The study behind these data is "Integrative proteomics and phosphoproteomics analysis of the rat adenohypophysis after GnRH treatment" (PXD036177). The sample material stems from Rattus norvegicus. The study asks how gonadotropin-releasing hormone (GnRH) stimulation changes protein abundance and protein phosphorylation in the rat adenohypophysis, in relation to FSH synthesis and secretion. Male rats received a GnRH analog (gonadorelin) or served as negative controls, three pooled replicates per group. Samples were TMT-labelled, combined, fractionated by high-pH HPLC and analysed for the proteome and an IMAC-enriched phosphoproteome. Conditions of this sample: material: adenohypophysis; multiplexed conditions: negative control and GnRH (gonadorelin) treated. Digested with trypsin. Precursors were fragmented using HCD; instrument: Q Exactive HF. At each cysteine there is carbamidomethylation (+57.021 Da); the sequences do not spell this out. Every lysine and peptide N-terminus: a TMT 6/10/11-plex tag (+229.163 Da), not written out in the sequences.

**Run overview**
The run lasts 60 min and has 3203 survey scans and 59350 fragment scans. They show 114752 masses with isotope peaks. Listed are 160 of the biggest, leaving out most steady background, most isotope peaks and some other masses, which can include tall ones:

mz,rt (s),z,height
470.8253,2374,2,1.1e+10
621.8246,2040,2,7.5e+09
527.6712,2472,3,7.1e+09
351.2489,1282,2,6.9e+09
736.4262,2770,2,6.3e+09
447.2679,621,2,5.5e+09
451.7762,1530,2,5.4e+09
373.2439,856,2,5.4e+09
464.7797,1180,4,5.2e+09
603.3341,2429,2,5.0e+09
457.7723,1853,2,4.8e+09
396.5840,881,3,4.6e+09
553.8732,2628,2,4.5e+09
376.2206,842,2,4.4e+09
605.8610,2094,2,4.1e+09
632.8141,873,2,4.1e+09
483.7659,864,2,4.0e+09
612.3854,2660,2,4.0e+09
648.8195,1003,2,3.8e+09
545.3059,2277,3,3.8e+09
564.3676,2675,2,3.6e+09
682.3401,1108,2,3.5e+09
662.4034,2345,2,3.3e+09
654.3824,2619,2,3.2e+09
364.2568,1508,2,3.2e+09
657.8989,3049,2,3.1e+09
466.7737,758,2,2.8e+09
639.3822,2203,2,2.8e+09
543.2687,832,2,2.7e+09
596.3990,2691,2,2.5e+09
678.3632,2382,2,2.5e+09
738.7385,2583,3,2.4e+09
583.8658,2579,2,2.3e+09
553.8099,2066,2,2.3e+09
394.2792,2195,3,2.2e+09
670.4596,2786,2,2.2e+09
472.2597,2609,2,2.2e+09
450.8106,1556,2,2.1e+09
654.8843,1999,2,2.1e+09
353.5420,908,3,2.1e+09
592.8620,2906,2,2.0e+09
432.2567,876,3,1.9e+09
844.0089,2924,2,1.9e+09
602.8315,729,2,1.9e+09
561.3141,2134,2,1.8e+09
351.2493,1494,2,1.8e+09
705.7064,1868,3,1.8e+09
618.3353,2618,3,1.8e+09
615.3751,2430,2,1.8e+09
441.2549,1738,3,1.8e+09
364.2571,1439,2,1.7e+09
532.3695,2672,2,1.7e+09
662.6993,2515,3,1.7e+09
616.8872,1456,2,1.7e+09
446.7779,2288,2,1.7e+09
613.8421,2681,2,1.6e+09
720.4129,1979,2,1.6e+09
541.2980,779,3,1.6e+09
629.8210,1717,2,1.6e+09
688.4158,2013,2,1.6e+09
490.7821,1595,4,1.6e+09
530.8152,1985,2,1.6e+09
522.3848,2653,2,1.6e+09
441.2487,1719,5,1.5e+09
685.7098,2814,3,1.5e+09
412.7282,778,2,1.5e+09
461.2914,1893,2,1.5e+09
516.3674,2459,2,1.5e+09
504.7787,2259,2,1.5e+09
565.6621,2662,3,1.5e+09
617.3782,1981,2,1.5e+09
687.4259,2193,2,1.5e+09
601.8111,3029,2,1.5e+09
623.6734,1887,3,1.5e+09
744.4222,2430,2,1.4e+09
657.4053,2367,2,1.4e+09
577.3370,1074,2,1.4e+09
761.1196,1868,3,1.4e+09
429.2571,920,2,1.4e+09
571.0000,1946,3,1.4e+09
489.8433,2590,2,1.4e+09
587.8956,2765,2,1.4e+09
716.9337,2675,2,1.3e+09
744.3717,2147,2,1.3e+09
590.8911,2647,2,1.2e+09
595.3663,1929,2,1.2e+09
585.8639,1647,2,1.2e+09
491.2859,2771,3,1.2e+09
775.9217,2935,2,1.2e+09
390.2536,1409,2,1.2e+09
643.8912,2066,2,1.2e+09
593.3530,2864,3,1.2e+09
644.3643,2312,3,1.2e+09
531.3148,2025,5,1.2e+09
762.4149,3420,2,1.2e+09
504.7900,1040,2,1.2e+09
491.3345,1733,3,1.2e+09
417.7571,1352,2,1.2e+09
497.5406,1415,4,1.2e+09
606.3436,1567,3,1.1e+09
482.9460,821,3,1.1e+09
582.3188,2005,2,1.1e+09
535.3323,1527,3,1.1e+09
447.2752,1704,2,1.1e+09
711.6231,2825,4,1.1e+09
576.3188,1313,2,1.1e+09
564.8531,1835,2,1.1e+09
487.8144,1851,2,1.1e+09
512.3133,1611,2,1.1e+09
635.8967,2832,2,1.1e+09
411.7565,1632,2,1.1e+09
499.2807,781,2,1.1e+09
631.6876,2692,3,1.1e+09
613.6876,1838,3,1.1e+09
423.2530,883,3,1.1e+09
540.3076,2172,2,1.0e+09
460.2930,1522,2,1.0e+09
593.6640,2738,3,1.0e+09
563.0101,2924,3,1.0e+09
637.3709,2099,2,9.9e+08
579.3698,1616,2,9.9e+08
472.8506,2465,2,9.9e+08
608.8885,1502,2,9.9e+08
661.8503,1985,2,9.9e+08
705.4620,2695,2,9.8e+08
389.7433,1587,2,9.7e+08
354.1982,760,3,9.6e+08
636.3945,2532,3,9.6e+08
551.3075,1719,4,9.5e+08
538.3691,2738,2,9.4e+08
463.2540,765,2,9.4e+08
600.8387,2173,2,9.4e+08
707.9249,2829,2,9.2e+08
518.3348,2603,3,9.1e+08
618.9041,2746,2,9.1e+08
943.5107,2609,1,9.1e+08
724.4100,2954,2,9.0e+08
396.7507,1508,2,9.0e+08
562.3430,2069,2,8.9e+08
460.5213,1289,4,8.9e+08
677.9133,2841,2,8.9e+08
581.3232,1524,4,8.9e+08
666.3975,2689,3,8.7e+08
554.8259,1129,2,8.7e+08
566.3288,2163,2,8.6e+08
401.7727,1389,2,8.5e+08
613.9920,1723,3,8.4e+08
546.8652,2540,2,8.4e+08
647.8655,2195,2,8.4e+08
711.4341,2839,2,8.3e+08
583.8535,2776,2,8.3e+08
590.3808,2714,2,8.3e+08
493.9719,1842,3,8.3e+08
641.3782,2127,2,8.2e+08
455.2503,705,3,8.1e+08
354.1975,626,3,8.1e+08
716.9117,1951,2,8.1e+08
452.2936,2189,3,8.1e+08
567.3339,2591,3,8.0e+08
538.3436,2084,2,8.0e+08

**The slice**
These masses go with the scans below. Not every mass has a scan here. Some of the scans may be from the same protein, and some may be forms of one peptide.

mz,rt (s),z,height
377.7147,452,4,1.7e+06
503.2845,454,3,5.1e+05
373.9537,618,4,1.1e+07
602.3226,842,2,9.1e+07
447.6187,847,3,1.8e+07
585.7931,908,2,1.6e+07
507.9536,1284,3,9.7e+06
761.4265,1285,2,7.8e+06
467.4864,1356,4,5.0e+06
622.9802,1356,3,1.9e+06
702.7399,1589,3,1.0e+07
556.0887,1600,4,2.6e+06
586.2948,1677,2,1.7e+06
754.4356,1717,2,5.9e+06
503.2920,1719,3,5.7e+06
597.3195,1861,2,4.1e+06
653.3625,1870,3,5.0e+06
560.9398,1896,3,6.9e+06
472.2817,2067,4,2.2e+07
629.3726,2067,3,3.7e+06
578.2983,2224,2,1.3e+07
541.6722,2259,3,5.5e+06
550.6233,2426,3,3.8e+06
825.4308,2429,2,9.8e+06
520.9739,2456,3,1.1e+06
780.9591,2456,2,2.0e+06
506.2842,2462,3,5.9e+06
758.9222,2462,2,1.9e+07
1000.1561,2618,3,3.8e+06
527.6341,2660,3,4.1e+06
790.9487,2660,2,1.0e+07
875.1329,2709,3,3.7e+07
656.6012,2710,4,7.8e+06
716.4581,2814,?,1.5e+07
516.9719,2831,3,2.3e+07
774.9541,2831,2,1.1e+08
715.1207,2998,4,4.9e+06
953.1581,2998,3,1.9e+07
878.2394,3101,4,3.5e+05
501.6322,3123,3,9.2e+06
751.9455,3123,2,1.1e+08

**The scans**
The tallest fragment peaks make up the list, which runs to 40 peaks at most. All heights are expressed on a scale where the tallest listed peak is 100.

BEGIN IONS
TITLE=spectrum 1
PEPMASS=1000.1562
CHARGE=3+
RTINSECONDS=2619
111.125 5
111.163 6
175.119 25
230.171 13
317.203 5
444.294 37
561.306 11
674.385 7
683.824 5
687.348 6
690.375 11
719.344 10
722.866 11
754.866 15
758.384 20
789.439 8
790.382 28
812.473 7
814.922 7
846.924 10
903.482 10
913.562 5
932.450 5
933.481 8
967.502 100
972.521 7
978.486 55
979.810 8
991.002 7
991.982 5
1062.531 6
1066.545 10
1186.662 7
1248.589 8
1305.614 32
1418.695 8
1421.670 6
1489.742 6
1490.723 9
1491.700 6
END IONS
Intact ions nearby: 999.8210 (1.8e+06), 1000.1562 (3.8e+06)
Candidate sequences: {"FARPCTQM(ox)EAAAIGGEECVLGLTDR via the M+1 peak": "fair", "FARP(ox)CTQMEAAAIGGEECVLGLTDR via the M+1 peak": "speculative"}
Fragment ions (best match):
m/z 175.12: y1+
m/z 561.31: y5+
m/z 674.39: y6+
m/z 933.48: y8+
m/z 1062.53: y9+
m/z 1248.59: y11+
m/z 1305.61: y12+
m/z 1418.70: y13+
m/z 1489.74: y14+
m/z 683.82: b9++
m/z 719.34: b10++
m/z 754.87: b11++
m/z 790.38: b12++
m/z 846.92: b13++
m/z 1490.72: b11-H2O+
m/z 1491.70: b11-NH3+
m/z 978.49: precursor-CH4SO+++
m/z 230.17: cleaved tag

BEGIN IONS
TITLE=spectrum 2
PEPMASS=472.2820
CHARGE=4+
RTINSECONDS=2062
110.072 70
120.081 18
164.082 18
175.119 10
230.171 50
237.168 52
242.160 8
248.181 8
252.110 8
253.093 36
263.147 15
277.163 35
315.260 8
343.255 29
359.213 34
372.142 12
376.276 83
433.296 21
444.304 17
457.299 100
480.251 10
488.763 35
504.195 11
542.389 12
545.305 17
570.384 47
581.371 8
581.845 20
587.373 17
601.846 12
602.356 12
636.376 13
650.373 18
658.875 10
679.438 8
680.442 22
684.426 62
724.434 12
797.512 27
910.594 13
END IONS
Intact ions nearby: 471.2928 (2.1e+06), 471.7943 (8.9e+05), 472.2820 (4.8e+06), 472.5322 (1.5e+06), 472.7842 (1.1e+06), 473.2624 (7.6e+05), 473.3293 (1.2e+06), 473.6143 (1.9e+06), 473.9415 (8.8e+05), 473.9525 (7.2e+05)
Candidate sequences: {"INLNLIHDHNPK": "firm"}
Fragment ions:
m/z 376.28: y1+
m/z 237.17: y2++
m/z 587.37: y3+
m/z 724.43: y4+
m/z 488.76: y6++
m/z 545.31: y7++
m/z 601.85: y8++
m/z 658.88: y9++
m/z 343.26: b1+
m/z 457.30: b2+
m/z 570.38: b3+
m/z 684.43: b4+
m/z 797.51: b5+
m/z 910.59: b6+
m/z 581.85: b8++
m/z 650.37: b9++
m/z 480.25: y6-NH3++
m/z 315.26: a1+
m/z 542.39: a3+
m/z 252.11: int HN
m/z 253.09: int HD
m/z 504.20: int HDHN
m/z 110.07: imm. H
m/z 230.17: cleaved tag

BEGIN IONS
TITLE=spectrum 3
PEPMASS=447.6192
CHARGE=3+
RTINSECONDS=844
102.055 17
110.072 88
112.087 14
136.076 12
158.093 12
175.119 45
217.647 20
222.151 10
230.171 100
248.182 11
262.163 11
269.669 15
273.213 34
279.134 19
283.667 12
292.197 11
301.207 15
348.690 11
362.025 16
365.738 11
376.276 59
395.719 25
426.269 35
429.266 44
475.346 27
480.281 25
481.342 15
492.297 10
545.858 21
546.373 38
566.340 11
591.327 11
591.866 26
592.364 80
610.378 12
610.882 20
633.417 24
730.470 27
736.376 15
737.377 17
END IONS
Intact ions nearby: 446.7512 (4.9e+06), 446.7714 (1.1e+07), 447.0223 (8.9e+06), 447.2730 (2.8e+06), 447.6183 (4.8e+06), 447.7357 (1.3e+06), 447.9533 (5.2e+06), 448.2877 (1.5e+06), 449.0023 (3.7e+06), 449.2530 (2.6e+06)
Candidate sequences: {"GRPAPSAVK": "firm"}
Fragment ions:
m/z 376.28: y1+
m/z 475.35: y2+
m/z 633.42: y4+
m/z 730.47: y5+
m/z 365.74: y5++
m/z 222.15: b2++
m/z 426.27: b2-NH3+
m/z 262.16: b3-NH3++
m/z 112.09: imm. R-NH3
m/z 230.17: cleaved tag

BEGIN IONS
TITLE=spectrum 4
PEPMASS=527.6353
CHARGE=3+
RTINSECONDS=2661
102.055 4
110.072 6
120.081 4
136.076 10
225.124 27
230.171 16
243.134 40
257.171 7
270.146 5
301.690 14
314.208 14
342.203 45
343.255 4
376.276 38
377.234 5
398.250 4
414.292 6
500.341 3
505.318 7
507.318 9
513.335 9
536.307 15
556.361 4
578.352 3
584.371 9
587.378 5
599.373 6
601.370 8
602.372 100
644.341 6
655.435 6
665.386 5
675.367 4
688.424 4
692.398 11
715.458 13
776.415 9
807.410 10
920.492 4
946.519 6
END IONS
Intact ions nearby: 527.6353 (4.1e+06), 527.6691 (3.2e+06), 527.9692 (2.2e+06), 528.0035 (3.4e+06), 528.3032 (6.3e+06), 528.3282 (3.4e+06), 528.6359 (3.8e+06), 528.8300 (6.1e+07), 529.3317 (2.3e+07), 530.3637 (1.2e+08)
Candidate sequences: {"LW(diox)NTLGVCK": "good"}
Fragment ions:
m/z 376.28: y1+
m/z 536.31: y2+
m/z 692.40: y4+
m/z 343.26: b1+
m/z 675.37: b3+
m/z 776.42: b4+
m/z 946.52: b6+
m/z 230.17: cleaved tag

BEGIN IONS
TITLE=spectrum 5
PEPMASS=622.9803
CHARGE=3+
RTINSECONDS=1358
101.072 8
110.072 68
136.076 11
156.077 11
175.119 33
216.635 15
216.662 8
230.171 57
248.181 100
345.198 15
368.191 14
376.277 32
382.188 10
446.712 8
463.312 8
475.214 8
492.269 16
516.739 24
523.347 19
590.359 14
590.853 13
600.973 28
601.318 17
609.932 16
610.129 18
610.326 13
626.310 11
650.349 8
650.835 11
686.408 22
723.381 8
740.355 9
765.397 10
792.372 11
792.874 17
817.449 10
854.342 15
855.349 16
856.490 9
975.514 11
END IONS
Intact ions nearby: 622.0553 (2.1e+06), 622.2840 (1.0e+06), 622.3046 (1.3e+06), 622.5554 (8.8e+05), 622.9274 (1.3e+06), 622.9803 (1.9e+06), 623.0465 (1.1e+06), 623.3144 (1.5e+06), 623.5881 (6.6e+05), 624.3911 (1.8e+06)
Candidate sequences: {"HDGSHEGTMYFK": "firm"}
Fragment ions:
m/z 376.28: y1+
m/z 523.35: y2+
m/z 686.41: y3+
m/z 817.45: y4+
m/z 975.51: y6+
m/z 626.31: b4+
m/z 382.19: b5++
m/z 446.71: b6++
m/z 516.74: b8-H2O++
m/z 110.07: imm. H
m/z 136.08: imm. Y
m/z 230.17: cleaved tag

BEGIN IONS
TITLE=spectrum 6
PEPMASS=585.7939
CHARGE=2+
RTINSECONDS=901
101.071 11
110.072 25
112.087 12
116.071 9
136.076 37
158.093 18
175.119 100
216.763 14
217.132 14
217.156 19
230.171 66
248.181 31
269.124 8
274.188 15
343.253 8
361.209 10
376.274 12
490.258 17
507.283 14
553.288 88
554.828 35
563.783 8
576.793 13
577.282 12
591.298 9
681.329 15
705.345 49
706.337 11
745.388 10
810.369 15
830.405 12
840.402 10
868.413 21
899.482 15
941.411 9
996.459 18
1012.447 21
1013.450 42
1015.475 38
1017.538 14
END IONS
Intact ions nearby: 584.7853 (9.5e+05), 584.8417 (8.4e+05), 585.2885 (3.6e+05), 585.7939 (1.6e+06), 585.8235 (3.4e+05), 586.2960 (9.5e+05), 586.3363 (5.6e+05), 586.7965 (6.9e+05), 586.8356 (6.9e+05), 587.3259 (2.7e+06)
Candidate sequences: {"METNYQR": "firm"}
Fragment ions:
m/z 175.12: y1+
m/z 681.33: y5+
m/z 810.37: y6+
m/z 361.21: b1+
m/z 490.26: b2+
m/z 591.30: b3+
m/z 705.35: b4+
m/z 868.41: b5+
m/z 996.46: b6+
m/z 158.09: y1-NH3+
m/z 576.79: precursor-H2O++
m/z 577.28: precursor-NH3++
m/z 101.07: imm. Q
m/z 112.09: imm. R-NH3
m/z 136.08: imm. Y
m/z 230.17: cleaved tag

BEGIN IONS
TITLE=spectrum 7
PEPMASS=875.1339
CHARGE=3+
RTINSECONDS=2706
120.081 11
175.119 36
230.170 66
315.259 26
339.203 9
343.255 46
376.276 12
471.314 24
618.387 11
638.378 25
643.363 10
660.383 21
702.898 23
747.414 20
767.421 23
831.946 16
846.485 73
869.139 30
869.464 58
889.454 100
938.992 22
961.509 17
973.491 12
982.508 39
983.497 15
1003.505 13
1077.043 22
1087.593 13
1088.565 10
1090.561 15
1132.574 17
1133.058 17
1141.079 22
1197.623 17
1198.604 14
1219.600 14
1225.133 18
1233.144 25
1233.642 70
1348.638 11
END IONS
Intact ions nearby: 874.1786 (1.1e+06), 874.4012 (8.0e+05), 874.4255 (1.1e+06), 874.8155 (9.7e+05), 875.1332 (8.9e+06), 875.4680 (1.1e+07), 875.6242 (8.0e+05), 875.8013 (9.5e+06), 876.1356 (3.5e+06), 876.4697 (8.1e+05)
Candidate sequences: {"IQFGNKEEEEDVSPLQFR": "firm"}
Fragment ions:
m/z 175.12: y1+
m/z 660.38: y5+
m/z 747.41: y6+
m/z 846.49: y7+
m/z 961.51: y8+
m/z 1090.56: y9+
m/z 1219.60: y10+
m/z 1348.64: y11+
m/z 1003.51: y15++
m/z 1077.04: y16++
m/z 1141.08: y17++
m/z 343.26: b1+
m/z 471.31: b2+
m/z 618.39: b3+
m/z 638.38: b7++
m/z 702.90: b8++
m/z 767.42: b9++
m/z 831.95: b10++
m/z 889.45: b11++
m/z 938.99: b12++
m/z 982.51: b13++
m/z 1225.13: b17++
m/z 643.36: y5-NH3+
m/z 973.49: b13-H2O++
m/z 315.26: a1+
m/z 869.14: precursor-H2O+++
m/z 869.46: precursor-NH3+++
m/z 339.20: int PLQ
m/z 120.08: imm. F
m/z 230.17: cleaved tag

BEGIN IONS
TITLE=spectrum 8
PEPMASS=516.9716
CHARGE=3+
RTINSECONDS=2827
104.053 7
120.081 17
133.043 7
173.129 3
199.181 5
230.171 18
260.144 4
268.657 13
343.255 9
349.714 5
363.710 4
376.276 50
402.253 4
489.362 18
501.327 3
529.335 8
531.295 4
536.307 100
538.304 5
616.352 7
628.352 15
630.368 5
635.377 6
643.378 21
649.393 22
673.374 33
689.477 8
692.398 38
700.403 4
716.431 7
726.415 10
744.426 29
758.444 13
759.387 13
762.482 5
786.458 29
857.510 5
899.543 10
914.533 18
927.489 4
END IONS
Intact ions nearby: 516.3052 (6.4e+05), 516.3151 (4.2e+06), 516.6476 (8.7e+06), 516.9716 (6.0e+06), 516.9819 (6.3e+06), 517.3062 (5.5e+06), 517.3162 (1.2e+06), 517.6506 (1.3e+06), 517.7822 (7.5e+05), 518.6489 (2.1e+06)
Relative to scan 4, this peptide measures about 31.99 Da lighter. Recurring here: that scan's b1+, y1+, y2+ and y4+. Moved by the same mass: scan 4's b3+ to 643.38, b4+ to 744.43, b6+ to 914.53.
Candidate sequences: {"LWNTLGVCK": "firm"}
Fragment ions:
m/z 376.28: y1+
m/z 536.31: y2+
m/z 268.66: y2++
m/z 635.38: y3+
m/z 692.40: y4+
m/z 343.26: b1+
m/z 529.34: b2+
m/z 643.38: b3+
m/z 744.43: b4+
m/z 857.51: b5+
m/z 914.53: b6+
m/z 260.14: y2-NH3++
m/z 726.42: b4-H2O+
m/z 716.43: a4+
m/z 133.04: imm. C(cam)
m/z 230.17: cleaved tag

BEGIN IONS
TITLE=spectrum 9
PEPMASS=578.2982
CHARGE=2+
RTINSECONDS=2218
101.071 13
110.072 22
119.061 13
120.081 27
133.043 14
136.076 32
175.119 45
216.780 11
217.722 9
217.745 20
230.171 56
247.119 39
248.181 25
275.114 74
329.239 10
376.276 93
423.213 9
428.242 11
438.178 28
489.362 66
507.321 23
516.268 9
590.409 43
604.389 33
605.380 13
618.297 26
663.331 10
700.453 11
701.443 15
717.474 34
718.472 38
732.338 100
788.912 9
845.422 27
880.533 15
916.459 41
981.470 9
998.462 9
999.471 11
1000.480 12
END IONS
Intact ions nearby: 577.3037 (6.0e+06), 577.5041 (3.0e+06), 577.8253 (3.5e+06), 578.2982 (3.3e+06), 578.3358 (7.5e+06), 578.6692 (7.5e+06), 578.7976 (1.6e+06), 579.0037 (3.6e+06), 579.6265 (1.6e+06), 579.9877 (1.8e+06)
Candidate sequences: {"VVFCMDR": "good"}
Fragment ions:
m/z 175.12: y1+
m/z 329.24: b1+
m/z 981.47: b6+
m/z 120.08: imm. F
m/z 133.04: imm. C(cam)
m/z 230.17: cleaved tag
Further peaks fit a co-eluting peptide: DASDNLAVQTLK (3+, m/z 578.33): y1+ 376.28, y2+ 489.36, y3+ 590.41, b4+ 618.30, b5+ 732.34, b6+ 845.42, b7+ 916.46

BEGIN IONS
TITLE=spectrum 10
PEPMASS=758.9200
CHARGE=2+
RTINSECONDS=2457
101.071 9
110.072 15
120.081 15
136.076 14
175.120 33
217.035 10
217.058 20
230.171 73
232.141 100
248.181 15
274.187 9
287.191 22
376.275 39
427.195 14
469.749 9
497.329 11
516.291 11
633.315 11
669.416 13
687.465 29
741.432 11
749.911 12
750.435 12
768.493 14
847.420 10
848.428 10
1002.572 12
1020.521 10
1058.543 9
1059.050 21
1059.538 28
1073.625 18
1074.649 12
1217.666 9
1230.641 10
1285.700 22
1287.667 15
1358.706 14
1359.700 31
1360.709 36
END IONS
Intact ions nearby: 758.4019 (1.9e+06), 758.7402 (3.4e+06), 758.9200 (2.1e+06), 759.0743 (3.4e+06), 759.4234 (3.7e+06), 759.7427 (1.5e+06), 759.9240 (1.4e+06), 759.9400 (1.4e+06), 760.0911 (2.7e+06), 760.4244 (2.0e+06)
Candidate sequences: {"GPITAVSFAPDGR": "firm"}
Fragment ions:
m/z 175.12: y1+
m/z 232.14: y2+
m/z 848.43: y8+
m/z 1020.52: y10+
m/z 1230.64: y12+
m/z 287.19: b1+
m/z 497.33: b3+
m/z 669.42: b5+
m/z 768.49: b6+
m/z 1002.57: b8+
m/z 1073.63: b9+
m/z 1285.70: b11+
m/z 427.20: y4-NH3+
m/z 749.91: precursor-H2O++
m/z 120.08: imm. F
m/z 230.17: cleaved tag

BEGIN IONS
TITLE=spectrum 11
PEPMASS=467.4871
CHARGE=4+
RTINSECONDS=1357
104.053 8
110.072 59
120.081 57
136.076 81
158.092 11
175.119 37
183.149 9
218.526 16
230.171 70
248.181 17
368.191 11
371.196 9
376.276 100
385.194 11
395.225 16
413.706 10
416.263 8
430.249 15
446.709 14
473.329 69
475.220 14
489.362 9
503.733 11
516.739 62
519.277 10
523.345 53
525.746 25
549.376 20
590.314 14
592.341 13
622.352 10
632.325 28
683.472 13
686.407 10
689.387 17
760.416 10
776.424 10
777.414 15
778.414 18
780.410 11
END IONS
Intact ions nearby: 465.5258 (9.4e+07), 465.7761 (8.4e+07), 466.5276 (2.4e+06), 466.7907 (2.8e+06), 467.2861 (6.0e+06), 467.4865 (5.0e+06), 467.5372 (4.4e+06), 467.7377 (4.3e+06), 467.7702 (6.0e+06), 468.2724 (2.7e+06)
Same neutral mass as scan 5, at another charge and at about the same time. The peaks in common include scan 5's b6++, y1+, y2+ and y3+.
Candidate sequences: {"HDGSHEGTMYFK": "firm"}
Fragment ions:
m/z 376.28: y1+
m/z 523.35: y2+
m/z 686.41: y3+
m/z 446.71: b6++
m/z 475.22: b7++
m/z 525.75: b8++
m/z 516.74: b8-H2O++
m/z 104.05: imm. M
m/z 110.07: imm. H
m/z 120.08: imm. F
m/z 136.08: imm. Y
m/z 230.17: cleaved tag

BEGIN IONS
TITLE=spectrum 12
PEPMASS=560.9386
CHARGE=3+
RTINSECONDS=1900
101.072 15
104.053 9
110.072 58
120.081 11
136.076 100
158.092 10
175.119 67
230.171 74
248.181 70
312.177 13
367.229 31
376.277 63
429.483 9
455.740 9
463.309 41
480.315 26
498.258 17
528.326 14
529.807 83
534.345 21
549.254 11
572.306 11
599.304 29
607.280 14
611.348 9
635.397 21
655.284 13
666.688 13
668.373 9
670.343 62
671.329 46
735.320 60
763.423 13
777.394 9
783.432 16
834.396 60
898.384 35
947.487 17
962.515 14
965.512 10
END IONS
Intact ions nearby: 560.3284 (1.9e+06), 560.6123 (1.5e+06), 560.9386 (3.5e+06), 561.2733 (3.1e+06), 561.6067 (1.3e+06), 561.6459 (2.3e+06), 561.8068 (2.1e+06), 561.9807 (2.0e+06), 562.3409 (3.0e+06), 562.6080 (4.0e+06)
Candidate sequences: {"M(ox)GDADYLATWHR": "firm"}
Fragment ions:
m/z 175.12: y1+
m/z 312.18: y2+
m/z 498.26: y3+
m/z 599.30: y4+
m/z 670.34: y5+
m/z 783.43: y6+
m/z 549.25: b3+
m/z 735.32: b5+
m/z 898.38: b6+
m/z 158.09: y1-NH3+
m/z 104.05: imm. M
m/z 110.07: imm. H
m/z 136.08: imm. Y
m/z 230.17: cleaved tag

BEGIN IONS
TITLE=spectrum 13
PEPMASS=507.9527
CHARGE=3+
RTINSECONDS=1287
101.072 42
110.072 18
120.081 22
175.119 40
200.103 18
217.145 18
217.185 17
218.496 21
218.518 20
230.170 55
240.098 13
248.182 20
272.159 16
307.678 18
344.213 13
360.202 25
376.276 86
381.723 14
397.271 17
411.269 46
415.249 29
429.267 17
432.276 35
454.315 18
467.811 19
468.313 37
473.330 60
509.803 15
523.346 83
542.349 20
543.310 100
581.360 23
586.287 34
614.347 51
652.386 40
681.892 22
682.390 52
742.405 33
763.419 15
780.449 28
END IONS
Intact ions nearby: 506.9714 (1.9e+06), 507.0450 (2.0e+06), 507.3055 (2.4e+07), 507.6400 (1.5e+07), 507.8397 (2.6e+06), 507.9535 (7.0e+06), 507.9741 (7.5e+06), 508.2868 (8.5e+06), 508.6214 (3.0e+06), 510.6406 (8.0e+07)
Candidate sequences: {"NAQAQQEFK": "firm"}
Fragment ions:
m/z 376.28: y1+
m/z 523.35: y2+
m/z 652.39: y3+
m/z 780.45: y4+
m/z 344.21: b1+
m/z 415.25: b2+
m/z 543.31: b3+
m/z 614.35: b4+
m/z 742.41: b5+
m/z 763.42: y4-NH3+
m/z 381.72: y4-H2O++
m/z 200.10: int AQ
m/z 101.07: imm. Q
m/z 120.08: imm. F
m/z 230.17: cleaved tag

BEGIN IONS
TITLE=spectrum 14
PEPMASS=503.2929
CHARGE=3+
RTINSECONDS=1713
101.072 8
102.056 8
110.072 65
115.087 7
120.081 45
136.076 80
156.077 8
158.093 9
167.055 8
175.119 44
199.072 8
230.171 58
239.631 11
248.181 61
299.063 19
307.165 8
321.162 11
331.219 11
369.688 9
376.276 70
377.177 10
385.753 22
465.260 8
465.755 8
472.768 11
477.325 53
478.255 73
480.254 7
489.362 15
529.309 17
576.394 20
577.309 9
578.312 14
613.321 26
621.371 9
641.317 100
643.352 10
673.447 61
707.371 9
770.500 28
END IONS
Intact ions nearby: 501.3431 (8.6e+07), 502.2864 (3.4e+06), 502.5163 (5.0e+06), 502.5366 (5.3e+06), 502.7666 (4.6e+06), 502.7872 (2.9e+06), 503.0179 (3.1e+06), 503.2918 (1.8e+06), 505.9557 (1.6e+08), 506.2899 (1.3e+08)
Candidate sequences: {"TM(ox)YPPPVTK": "firm"}
Fragment ions:
m/z 376.28: y1+
m/z 477.33: y2+
m/z 576.39: y3+
m/z 673.45: y4+
m/z 770.50: y5+
m/z 385.75: y5++
m/z 331.22: b1+
m/z 478.26: b2+
m/z 641.32: b3+
m/z 613.32: a3+
m/z 136.08: imm. Y
m/z 230.17: cleaved tag

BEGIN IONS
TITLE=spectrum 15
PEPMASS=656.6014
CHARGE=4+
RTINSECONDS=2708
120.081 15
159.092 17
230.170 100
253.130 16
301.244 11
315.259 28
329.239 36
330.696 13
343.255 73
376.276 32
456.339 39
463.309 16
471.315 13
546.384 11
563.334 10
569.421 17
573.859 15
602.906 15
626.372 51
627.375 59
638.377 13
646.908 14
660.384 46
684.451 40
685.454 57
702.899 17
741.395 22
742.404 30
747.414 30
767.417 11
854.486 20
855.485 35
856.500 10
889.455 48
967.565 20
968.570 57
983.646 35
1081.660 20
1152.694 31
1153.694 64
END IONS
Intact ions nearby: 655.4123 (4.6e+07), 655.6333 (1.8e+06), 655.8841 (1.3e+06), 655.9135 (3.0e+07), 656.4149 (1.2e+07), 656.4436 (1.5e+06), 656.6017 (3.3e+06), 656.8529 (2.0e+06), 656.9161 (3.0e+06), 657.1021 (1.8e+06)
Same neutral mass as scan 7, at another charge and at about the same time. Recurring here: that scan's b1+, b2+, b7++, b8++, b9++, b11++, y5+ and y6+.
Candidate sequences: {"IQFGNKEEEEDVSPLQFR": "firm"}
Fragment ions:
m/z 563.33: y4+
m/z 660.38: y5+
m/z 330.70: y5++
m/z 747.41: y6+
m/z 343.26: b1+
m/z 471.32: b2+
m/z 573.86: b6++
m/z 638.38: b7++
m/z 702.90: b8++
m/z 767.42: b9++
m/z 889.46: b11++
m/z 315.26: a1+
m/z 120.08: imm. F
m/z 230.17: cleaved tag

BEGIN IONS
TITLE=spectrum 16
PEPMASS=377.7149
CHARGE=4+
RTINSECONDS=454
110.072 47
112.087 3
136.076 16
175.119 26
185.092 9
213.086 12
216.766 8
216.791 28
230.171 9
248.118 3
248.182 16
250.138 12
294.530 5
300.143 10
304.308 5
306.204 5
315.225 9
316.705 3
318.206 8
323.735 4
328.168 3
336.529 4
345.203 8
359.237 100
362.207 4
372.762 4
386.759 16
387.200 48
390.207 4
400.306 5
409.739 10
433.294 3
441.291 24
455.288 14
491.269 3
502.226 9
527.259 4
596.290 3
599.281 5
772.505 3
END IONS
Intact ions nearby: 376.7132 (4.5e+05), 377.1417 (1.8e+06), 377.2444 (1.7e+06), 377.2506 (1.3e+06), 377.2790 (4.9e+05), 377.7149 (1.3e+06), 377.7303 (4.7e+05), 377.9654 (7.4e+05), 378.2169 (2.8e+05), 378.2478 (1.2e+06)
Candidate sequences: {"KAGGHPDPDR": "firm"}
Fragment ions:
m/z 175.12: y1+
m/z 387.20: y3+
m/z 502.23: y4+
m/z 599.28: y5+
m/z 300.14: y5++
m/z 772.51: b4+
m/z 386.76: b4++
m/z 455.29: b5++
m/z 110.07: imm. H
m/z 112.09: imm. R-NH3
m/z 230.17: cleaved tag

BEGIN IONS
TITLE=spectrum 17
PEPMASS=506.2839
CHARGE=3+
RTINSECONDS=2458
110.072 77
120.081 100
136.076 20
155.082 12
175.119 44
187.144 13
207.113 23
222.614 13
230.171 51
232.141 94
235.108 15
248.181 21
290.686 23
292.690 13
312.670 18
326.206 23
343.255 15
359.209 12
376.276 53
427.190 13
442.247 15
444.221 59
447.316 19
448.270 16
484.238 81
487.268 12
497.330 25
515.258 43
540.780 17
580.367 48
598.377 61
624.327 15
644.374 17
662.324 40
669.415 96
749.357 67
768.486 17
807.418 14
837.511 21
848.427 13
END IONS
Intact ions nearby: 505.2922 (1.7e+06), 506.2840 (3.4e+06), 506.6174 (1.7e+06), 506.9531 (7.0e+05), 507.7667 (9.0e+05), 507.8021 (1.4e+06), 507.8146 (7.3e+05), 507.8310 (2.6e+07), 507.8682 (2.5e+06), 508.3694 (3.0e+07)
The same neutral mass as scan 10, at another charge and at about the same time. Shared peaks include that scan's b3+, b5+, b6+, y1+, y2+ and y8+.
Candidate sequences: {"GPITAVSFAPDGR": "firm"}
Fragment ions:
m/z 175.12: y1+
m/z 232.14: y2+
m/z 444.22: y4+
m/z 222.61: y4++
m/z 515.26: y5+
m/z 662.32: y6+
m/z 749.36: y7+
m/z 848.43: y8+
m/z 497.33: b3+
m/z 598.38: b4+
m/z 669.42: b5+
m/z 768.49: b6+
m/z 427.19: y4-NH3+
m/z 580.37: b4-H2O+
m/z 837.51: b7-H2O+
m/z 207.11: int SF-CO
m/z 235.11: int SF
m/z 120.08: imm. F
m/z 230.17: cleaved tag

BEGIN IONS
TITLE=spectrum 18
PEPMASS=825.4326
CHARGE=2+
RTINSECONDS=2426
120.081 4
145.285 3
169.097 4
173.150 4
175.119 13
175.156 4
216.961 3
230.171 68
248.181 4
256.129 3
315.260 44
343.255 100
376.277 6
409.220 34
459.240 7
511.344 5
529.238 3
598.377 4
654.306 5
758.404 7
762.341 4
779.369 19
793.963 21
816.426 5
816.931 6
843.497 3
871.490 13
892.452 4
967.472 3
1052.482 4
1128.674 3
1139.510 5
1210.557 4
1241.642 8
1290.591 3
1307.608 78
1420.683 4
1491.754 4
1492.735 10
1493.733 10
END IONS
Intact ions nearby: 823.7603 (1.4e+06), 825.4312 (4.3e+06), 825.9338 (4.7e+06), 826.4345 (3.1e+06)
Candidate sequences: {"LPASCLPASDSFR": "firm"}
Fragment ions:
m/z 175.12: y1+
m/z 409.22: y3+
m/z 779.37: y7+
m/z 892.45: y8+
m/z 1052.48: y9+
m/z 1139.51: y10+
m/z 1210.56: y11+
m/z 1307.61: y12+
m/z 654.31: y12++
m/z 343.26: b1+
m/z 511.34: b3+
m/z 598.38: b4+
m/z 758.40: b5+
m/z 871.49: b6+
m/z 1241.64: b10+
m/z 762.34: y7-NH3+
m/z 1290.59: y12-NH3+
m/z 315.26: a1+
m/z 843.50: a6+
m/z 816.43: precursor-H2O++
m/z 169.10: int PA
m/z 256.13: int PAS
m/z 120.08: imm. F
m/z 230.17: cleaved tag
m/z 816.93: precursor-H2O++ isotope

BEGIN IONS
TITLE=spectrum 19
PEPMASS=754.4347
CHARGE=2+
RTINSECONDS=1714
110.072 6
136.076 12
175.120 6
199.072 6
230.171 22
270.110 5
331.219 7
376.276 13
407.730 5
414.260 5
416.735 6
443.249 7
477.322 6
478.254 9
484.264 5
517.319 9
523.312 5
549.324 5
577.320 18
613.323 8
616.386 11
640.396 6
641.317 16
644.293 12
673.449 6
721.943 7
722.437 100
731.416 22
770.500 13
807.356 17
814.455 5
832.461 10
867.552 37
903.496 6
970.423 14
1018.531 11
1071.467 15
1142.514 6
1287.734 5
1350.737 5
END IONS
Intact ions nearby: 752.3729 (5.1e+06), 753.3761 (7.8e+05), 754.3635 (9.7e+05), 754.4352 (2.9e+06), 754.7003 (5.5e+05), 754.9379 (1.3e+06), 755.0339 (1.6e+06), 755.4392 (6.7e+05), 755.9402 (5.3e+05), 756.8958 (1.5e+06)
The same neutral mass as scan 14, at another charge and at about the same time. The peaks in common include scan 14's b1+, b2+, b3+, y1+, y2+, y4+ and y5+.
Candidate sequences: {"TM(ox)YPPPVTK": "firm"}
Fragment ions:
m/z 376.28: y1+
m/z 477.32: y2+
m/z 673.45: y4+
m/z 770.50: y5+
m/z 867.55: y6+
m/z 331.22: b1+
m/z 478.25: b2+
m/z 641.32: b3+
m/z 577.32: b3-CH4SO+
m/z 613.32: a3+
m/z 722.44: precursor-CH4SO++
m/z 136.08: imm. Y
m/z 230.17: cleaved tag

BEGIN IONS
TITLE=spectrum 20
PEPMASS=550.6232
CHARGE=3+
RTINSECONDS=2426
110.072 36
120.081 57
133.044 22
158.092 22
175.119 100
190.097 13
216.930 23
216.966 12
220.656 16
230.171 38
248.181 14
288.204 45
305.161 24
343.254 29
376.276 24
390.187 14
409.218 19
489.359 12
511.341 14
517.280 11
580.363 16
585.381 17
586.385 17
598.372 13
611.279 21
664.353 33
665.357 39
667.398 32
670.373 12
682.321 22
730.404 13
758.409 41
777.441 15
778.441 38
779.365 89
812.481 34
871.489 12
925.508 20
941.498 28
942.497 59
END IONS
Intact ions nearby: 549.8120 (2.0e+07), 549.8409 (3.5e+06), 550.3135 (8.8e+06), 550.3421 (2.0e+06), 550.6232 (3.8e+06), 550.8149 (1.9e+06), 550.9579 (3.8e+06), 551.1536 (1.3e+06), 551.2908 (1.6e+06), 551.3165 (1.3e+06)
The same neutral mass as scan 18, at another charge and at about the same time. Recurring here: scan 18's b1+, b3+, b4+, b5+, b6+, y1+, y3+ and y7+.
Candidate sequences: {"LPASCLPASDSFR": "firm"}
Fragment ions:
m/z 175.12: y1+
m/z 409.22: y3+
m/z 611.28: y5+
m/z 682.32: y6+
m/z 779.37: y7+
m/z 390.19: y7++
m/z 343.25: b1+
m/z 511.34: b3+
m/z 598.37: b4+
m/z 758.41: b5+
m/z 871.49: b6+
m/z 158.09: y1-NH3+
m/z 305.16: y2-NH3+
m/z 580.36: b4-H2O+
m/z 120.08: imm. F
m/z 133.04: imm. C(cam)
m/z 230.17: cleaved tag

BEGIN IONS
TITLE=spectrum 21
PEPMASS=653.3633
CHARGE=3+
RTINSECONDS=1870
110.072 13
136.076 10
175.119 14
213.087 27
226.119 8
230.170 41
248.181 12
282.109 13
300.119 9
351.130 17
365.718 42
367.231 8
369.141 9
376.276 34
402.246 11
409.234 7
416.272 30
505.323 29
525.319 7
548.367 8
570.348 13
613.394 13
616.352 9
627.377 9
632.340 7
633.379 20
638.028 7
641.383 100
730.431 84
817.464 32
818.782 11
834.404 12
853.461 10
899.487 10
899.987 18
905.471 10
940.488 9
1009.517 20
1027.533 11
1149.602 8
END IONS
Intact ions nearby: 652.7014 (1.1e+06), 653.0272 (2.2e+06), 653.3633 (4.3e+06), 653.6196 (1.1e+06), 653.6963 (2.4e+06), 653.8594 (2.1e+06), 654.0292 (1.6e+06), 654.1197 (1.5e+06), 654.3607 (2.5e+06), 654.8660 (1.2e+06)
Candidate sequences: {"SVPGAPDSSLSPQEK via the M+1 peak": "firm"}
Fragment ions:
m/z 376.28: y1+
m/z 505.32: y2+
m/z 633.38: y3+
m/z 730.43: y4+
m/z 365.72: y4++
m/z 817.46: y5+
m/z 409.23: y5++
m/z 416.27: b2+
m/z 570.35: b4+
m/z 641.38: b5+
m/z 853.46: b7+
m/z 940.49: b8+
m/z 1027.53: b9+
m/z 616.35: y3-NH3+
m/z 1009.52: b9-H2O+
m/z 213.09: int PD
m/z 226.12: int PQ
m/z 282.11: int PDS-H2O
m/z 300.12: int PDS
m/z 230.17: cleaved tag

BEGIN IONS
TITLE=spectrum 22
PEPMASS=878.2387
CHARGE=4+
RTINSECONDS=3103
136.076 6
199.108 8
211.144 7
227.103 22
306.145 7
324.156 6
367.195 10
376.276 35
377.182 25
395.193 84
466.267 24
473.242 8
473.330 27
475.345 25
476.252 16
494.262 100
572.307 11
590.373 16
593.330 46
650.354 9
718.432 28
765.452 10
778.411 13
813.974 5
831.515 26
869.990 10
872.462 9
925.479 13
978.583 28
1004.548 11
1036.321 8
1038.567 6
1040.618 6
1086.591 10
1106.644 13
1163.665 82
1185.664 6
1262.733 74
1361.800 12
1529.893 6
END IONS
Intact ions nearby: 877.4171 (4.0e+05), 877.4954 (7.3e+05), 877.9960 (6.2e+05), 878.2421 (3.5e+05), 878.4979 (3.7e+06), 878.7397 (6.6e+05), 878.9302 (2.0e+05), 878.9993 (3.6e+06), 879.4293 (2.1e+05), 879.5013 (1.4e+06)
Candidate sequences: {"SGEKPLLGGSLM(ox)EYAILSAIAAM(ox)NEPK": "tentative"}
Fragment ions:
m/z 376.28: y1+
m/z 473.33: y2+
m/z 1004.55: b15++
m/z 494.26: y7-H2O++
m/z 813.97: b12-H2O++
m/z 136.08: imm. Y

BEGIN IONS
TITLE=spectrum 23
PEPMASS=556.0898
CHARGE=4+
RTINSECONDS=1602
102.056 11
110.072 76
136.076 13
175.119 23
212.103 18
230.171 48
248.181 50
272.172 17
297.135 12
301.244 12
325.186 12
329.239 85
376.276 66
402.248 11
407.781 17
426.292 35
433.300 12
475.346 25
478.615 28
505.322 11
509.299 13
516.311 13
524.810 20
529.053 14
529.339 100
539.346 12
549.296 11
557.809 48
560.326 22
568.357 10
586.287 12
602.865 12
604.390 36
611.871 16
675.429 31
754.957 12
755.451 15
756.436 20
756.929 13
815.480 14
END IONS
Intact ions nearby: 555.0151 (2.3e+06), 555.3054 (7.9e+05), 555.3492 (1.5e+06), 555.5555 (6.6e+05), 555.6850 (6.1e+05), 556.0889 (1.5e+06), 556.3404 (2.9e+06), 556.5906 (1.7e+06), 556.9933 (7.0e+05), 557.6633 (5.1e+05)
Candidate sequences: {"KGAVPHSSPNLAEVK": "firm"}
Fragment ions:
m/z 376.28: y1+
m/z 475.35: y2+
m/z 604.39: y3+
m/z 675.43: y4+
m/z 407.78: b4++
m/z 568.36: b7++
m/z 611.87: b8++
m/z 478.62: b10+++
m/z 516.31: b11+++
m/z 602.87: b8-H2O++
m/z 325.19: int PNL
m/z 102.06: imm. E
m/z 110.07: imm. H
m/z 230.17: cleaved tag

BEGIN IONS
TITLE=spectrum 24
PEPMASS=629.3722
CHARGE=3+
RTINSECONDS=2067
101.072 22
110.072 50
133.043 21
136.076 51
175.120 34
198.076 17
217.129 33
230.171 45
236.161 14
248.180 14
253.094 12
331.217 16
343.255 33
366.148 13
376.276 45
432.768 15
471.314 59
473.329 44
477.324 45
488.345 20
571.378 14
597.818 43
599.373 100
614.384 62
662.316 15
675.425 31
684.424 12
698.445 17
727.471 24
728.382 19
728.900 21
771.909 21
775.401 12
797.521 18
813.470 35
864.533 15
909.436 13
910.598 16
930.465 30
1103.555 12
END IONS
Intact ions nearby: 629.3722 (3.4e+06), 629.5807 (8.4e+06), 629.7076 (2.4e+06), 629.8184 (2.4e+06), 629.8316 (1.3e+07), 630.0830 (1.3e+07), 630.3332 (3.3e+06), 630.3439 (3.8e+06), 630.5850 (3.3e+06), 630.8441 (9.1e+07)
The same neutral mass as scan 2, at another charge and at about the same time. Recurring here: that scan's b1+, b4+, b6+ and y1+.
Candidate sequences: {"INLNLIHDHNPK": "firm"}
Fragment ions:
m/z 376.28: y1+
m/z 473.33: y2+
m/z 343.26: b1+
m/z 684.42: b4+
m/z 910.60: b6+
m/z 110.07: imm. H
m/z 230.17: cleaved tag

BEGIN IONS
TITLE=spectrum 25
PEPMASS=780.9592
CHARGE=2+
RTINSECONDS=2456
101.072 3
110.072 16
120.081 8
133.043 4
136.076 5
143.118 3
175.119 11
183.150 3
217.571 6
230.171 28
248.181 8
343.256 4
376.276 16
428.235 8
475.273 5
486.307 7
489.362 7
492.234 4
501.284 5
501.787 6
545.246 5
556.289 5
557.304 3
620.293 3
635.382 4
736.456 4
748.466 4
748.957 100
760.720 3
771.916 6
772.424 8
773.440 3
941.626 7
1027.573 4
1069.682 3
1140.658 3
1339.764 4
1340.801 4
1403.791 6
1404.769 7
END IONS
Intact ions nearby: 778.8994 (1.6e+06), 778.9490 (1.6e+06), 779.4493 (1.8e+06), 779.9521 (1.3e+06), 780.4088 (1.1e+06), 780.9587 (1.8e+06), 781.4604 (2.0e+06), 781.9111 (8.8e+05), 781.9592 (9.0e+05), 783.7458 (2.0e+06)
Candidate sequences: {"M(ox)DQPELILK": "good"}
Fragment ions:
m/z 376.28: y1+
m/z 489.36: y2+
m/z 941.63: y6+
m/z 1069.68: y7+
m/z 492.23: b2+
m/z 620.29: b3+
m/z 428.24: b2-CH4SO+
m/z 748.96: precursor-CH4SO++
m/z 101.07: imm. Q
m/z 230.17: cleaved tag

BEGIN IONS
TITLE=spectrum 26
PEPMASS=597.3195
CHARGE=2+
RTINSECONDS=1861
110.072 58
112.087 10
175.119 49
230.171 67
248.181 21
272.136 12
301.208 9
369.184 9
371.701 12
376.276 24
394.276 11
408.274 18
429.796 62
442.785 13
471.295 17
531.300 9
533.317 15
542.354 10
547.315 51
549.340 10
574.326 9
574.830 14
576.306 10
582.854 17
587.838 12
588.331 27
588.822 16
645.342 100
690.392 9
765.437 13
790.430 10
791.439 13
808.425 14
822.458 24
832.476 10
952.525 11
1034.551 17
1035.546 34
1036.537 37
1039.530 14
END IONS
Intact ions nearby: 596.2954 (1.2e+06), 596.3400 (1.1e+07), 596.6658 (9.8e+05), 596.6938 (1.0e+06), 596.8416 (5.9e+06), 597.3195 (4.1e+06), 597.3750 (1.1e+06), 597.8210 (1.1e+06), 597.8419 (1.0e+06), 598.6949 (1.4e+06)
Candidate sequences: {"ALCFSPNR": "fair"}
Fragment ions:
m/z 175.12: y1+
m/z 301.21: b1+
m/z 574.33: b3+
m/z 808.43: b5+
m/z 272.14: y2-NH3+
m/z 369.18: y3-NH3+
m/z 112.09: imm. R-NH3
m/z 230.17: cleaved tag

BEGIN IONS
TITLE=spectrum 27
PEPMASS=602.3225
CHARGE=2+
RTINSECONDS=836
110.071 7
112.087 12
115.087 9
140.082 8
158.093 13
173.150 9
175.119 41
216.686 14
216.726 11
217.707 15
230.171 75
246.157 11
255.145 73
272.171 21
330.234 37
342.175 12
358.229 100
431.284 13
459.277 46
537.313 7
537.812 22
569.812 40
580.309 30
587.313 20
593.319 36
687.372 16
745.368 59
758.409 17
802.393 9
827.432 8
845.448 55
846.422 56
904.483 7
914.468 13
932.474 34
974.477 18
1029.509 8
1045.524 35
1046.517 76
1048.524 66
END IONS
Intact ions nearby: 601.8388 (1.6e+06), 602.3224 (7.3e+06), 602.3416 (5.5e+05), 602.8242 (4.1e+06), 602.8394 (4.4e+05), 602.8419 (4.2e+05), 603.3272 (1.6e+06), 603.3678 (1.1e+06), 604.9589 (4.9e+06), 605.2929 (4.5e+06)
Candidate sequences: {"QTPMASSPR": "firm"}
Fragment ions:
m/z 175.12: y1+
m/z 272.17: y2+
m/z 745.37: y7+
m/z 846.42: y8+
m/z 358.23: b1+
m/z 459.28: b2+
m/z 687.37: b4+
m/z 758.41: b5+
m/z 845.45: b6+
m/z 932.47: b7+
m/z 158.09: y1-NH3+
m/z 255.15: y2-NH3+
m/z 342.18: y3-NH3+
m/z 827.43: b6-H2O+
m/z 914.47: b7-H2O+
m/z 330.23: a1+
m/z 431.28: a2+
m/z 904.48: a7+
m/z 593.32: precursor-H2O++
m/z 112.09: imm. R-NH3
m/z 230.17: cleaved tag

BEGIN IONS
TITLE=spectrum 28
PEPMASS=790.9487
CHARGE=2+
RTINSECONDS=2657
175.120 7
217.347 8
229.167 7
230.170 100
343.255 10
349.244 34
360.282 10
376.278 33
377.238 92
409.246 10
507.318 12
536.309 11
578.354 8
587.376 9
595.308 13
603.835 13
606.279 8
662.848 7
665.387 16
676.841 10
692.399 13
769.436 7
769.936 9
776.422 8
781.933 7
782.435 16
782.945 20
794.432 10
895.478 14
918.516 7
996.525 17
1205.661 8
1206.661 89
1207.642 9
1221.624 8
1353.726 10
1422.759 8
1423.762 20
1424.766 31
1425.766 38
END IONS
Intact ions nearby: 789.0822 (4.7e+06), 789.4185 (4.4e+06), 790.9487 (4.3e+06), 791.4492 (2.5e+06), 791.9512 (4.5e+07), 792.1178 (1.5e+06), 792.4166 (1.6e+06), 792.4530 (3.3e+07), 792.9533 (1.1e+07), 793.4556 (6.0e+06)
Candidate sequences: {"LW(diox)NTLGVCK": "tentative"}
Fragment ions:
m/z 376.28: y1+
m/z 536.31: y2+
m/z 692.40: y4+
m/z 343.26: b1+
m/z 776.42: b4+
m/z 1221.62: y8-NH3+
m/z 782.44: precursor-NH3++
m/z 230.17: cleaved tag

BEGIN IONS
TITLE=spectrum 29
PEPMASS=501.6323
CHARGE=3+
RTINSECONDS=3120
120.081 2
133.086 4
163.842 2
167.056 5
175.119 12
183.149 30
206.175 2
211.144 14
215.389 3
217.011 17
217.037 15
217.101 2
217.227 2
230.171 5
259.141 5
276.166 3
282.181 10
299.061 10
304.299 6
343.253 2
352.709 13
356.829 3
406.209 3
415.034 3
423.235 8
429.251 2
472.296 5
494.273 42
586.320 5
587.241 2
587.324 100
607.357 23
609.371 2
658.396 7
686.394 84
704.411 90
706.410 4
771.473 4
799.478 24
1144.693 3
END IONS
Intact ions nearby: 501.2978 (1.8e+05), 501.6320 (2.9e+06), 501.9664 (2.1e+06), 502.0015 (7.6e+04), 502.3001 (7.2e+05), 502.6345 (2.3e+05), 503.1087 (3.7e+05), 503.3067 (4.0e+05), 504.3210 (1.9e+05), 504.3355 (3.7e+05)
Candidate sequences: {"LEDVLPLAFTR": "firm"}
Fragment ions:
m/z 175.12: y1+
m/z 276.17: y2+
m/z 423.24: y3+
m/z 494.27: y4+
m/z 607.36: y5+
m/z 704.41: y6+
m/z 352.71: y6++
m/z 343.25: b1+
m/z 472.30: b2+
m/z 587.32: b3+
m/z 686.39: b4+
m/z 799.48: b5+
m/z 259.14: y2-NH3+
m/z 406.21: y3-NH3+
m/z 658.40: a4+
m/z 183.15: int LP-CO
m/z 211.14: int LP
m/z 282.18: int PLA
m/z 429.25: int PLAF
m/z 120.08: imm. F
m/z 230.17: cleaved tag

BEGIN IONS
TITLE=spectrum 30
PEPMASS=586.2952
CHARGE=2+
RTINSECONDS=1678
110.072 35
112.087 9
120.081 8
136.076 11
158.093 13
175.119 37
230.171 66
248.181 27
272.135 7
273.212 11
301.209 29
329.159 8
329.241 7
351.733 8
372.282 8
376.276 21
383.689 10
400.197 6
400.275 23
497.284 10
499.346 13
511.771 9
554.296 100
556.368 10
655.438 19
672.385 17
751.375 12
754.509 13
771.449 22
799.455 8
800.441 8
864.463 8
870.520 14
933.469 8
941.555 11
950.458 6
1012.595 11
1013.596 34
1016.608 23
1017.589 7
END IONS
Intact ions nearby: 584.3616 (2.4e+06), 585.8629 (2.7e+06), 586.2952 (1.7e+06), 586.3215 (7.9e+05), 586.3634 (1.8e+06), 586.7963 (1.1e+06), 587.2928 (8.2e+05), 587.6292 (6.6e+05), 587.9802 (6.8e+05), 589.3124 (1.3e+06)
Candidate sequences: {"VVFCM(ox)DR": "good"}
Fragment ions:
m/z 175.12: y1+
m/z 329.24: b1+
m/z 158.09: y1-NH3+
m/z 272.14: y2-H2O+
m/z 933.47: b6-CH4SO+
m/z 554.30: precursor-CH4SO++
m/z 112.09: imm. R-NH3
m/z 120.08: imm. F
m/z 230.17: cleaved tag
Further peaks fit a co-eluting peptide: AVVGVVAGGGR (2+, m/z 585.86): b2+ 400.28, b3+ 499.35, b4+ 556.37, b5+ 655.44, y9+ 771.45, y10+ 870.52

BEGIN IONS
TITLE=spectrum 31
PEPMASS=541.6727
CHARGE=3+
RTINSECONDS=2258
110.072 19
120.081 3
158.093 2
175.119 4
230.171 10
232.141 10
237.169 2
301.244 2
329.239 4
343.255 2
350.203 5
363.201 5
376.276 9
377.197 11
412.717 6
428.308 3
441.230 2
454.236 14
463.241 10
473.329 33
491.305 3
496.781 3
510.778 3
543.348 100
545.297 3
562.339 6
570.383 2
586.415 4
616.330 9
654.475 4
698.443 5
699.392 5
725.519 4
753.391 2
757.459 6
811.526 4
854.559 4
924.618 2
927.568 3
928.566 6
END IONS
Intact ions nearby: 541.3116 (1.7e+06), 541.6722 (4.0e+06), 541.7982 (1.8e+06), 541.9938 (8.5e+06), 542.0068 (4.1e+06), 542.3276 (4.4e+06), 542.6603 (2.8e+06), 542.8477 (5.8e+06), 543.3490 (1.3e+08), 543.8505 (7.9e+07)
Candidate sequences: {"IVGAQLIHADK": "firm"}
Fragment ions:
m/z 376.28: y1+
m/z 491.31: y2+
m/z 562.34: y3+
m/z 699.39: y4+
m/z 350.20: y4++
m/z 343.26: b1+
m/z 570.38: b4+
m/z 698.44: b5+
m/z 811.53: b6+
m/z 924.62: b7+
m/z 110.07: imm. H
m/z 230.17: cleaved tag

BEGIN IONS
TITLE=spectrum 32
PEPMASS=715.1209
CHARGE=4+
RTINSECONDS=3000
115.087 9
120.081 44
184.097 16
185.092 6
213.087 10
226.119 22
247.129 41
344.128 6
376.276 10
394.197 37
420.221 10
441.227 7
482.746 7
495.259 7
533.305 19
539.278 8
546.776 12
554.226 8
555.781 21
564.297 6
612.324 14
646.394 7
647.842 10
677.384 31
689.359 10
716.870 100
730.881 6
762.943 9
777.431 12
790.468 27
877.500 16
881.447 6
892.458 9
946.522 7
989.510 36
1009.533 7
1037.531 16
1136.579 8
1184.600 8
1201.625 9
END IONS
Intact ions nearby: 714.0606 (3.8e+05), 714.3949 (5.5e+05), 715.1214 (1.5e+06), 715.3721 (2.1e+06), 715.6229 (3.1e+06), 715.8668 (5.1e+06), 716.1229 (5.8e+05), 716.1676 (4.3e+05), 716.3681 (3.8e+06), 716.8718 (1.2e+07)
Candidate sequences: {"GHN(deam)GWVTQIATTPQFPDMILSASR": "good"}
Fragment ions:
m/z 420.22: y4+
m/z 533.31: y5+
m/z 646.39: y6+
m/z 777.43: y7+
m/z 892.46: y8+
m/z 989.51: y9+
m/z 495.26: y9++
m/z 1136.58: y10+
m/z 539.28: b3+
m/z 881.45: b6+
m/z 441.23: b6++
m/z 555.78: b8++
m/z 612.32: b9++
m/z 647.84: b10++
m/z 482.75: b7-H2O++
m/z 546.78: b8-H2O++
m/z 689.36: b11-H2O++
m/z 344.13: int PDM
m/z 120.08: imm. F

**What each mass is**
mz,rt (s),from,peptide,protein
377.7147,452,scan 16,KAGGHPDPDR,Tbce
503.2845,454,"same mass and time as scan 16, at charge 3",KAGGHPDPDR,Tbce
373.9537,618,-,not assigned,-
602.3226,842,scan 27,QTPMASSPR,Hp1bp3
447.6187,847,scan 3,GRPAPSAVK,Hp1bp3
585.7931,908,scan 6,METNYQR,Elp1
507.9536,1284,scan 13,NAQAQQEFK,Dnajc7
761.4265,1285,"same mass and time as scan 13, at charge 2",NAQAQQEFK,Dnajc7
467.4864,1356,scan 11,HDGSHEGTMYFK,Tbce
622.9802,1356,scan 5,HDGSHEGTMYFK,Tbce
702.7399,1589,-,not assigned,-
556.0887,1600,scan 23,KGAVPHSSPNLAEVK,Hdac6
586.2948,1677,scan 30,VVFCM(ox)DR,Dnajc7
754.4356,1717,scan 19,TM(ox)YPPPVTK,Elp1
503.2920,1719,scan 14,TM(ox)YPPPVTK,Elp1
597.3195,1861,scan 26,ALCFSPNR (uncertain),"Rack1, if the peptide is right"
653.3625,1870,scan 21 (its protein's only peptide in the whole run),SVPGAPDSSLSPQEK via the M+1 peak,Tyw1 (rests on one peptide)
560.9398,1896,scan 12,M(ox)GDADYLATWHR,Hdac6
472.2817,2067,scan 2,INLNLIHDHNPK,Elp1
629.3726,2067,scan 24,INLNLIHDHNPK,Elp1
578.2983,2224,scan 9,VVFCMDR,Dnajc7
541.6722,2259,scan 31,IVGAQLIHADK,Hp1bp3
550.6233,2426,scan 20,LPASCLPASDSFR,Wdr7
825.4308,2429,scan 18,LPASCLPASDSFR,Wdr7
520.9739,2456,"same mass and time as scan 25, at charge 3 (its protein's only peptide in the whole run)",M(ox)DQPELILK,Tyw1 (rests on one peptide)
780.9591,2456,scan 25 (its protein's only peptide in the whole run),M(ox)DQPELILK,Tyw1 (rests on one peptide)
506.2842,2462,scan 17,GPITAVSFAPDGR,Wdr7
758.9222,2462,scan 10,GPITAVSFAPDGR,Wdr7
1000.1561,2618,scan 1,FARPCTQM(ox)EAAAIGGEECVLGLTDR via the M+1 peak (site uncertain),Elp1
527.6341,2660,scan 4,LW(diox)NTLGVCK,Rack1
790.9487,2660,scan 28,LW(diox)NTLGVCK (only a guess),"Rack1, if the peptide is right"
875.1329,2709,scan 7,IQFGNKEEEEDVSPLQFR,Elp1
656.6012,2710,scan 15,IQFGNKEEEEDVSPLQFR,Elp1
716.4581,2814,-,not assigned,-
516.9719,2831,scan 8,LWNTLGVCK,Rack1
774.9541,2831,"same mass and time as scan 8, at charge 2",LWNTLGVCK,Rack1
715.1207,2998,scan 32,GHN(deam)GWVTQIATTPQFPDMILSASR,Rack1
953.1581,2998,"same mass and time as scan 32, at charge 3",GHN(deam)GWVTQIATTPQFPDMILSASR,Rack1
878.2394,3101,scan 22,SGEKPLLGGSLM(ox)EYAILSAIAAM(ox)NEPK (uncertain),"Hp1bp3, if the peptide is right"
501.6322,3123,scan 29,LEDVLPLAFTR,Hp1bp3
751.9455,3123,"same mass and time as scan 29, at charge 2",LEDVLPLAFTR,Hp1bp3

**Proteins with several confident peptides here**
- Scans 1, 2, 6, 7, 14, 15, 19 and 24: 5 peptides of Elongator complex protein 1 (Elp1, Q8VHU4). These scans cover residues 486-503, 602-626, 749-760, 794-802 and 926-932 of its 1331 residues.
- Scans 3, 27, 29 and 31: 4 peptides of Heterochromatin protein 1-binding protein 3 (Hp1bp3, Q6P747). These scans cover residues 19-29, 150-158, 257-267 and 508-516 of its 553 residues. Scan 22 may belong here too.
- Scans 4, 8 and 32: 2 peptides of Small ribosomal subunit protein RACK1 (Rack1, P63245). These scans cover residues 13-36 and 131-139 of its 317 residues. Scans 26 and 28 may belong here too.
- Scans 5, 11 and 16: 2 peptides of Tubulin-specific chaperone E (Tbce, Q5FVQ9). These scans cover residues 49-60 and 392-401 of its 524 residues.
- Scans 9, 13 and 30: 2 peptides of DnaJ homolog subfamily C member 7 (Dnajc7, A0A0G2K435). These scans cover residues 214-222 and 246-252 of its 579 residues.
- Scans 10, 17, 18 and 20: 2 peptides of WD repeat-containing protein 7 (Wdr7, Q9ERH3). These scans cover residues 285-297 and 1393-1405 of its 1488 residues.
- Scans 12 and 23: 2 peptides of Protein deacetylase HDAC6 (Hdac6, A0A8I6GM68). These scans cover residues 36-50 and 740-751 of its 1183 residues.
- Scans 21 and 25: 2 peptides of tRNA 4-demethylwyosine synthase (AdoMet-dependent) (Tyw1, A0ABZ3NNP0). These scans cover residues 161-175 and 539-547 of its 832 residues.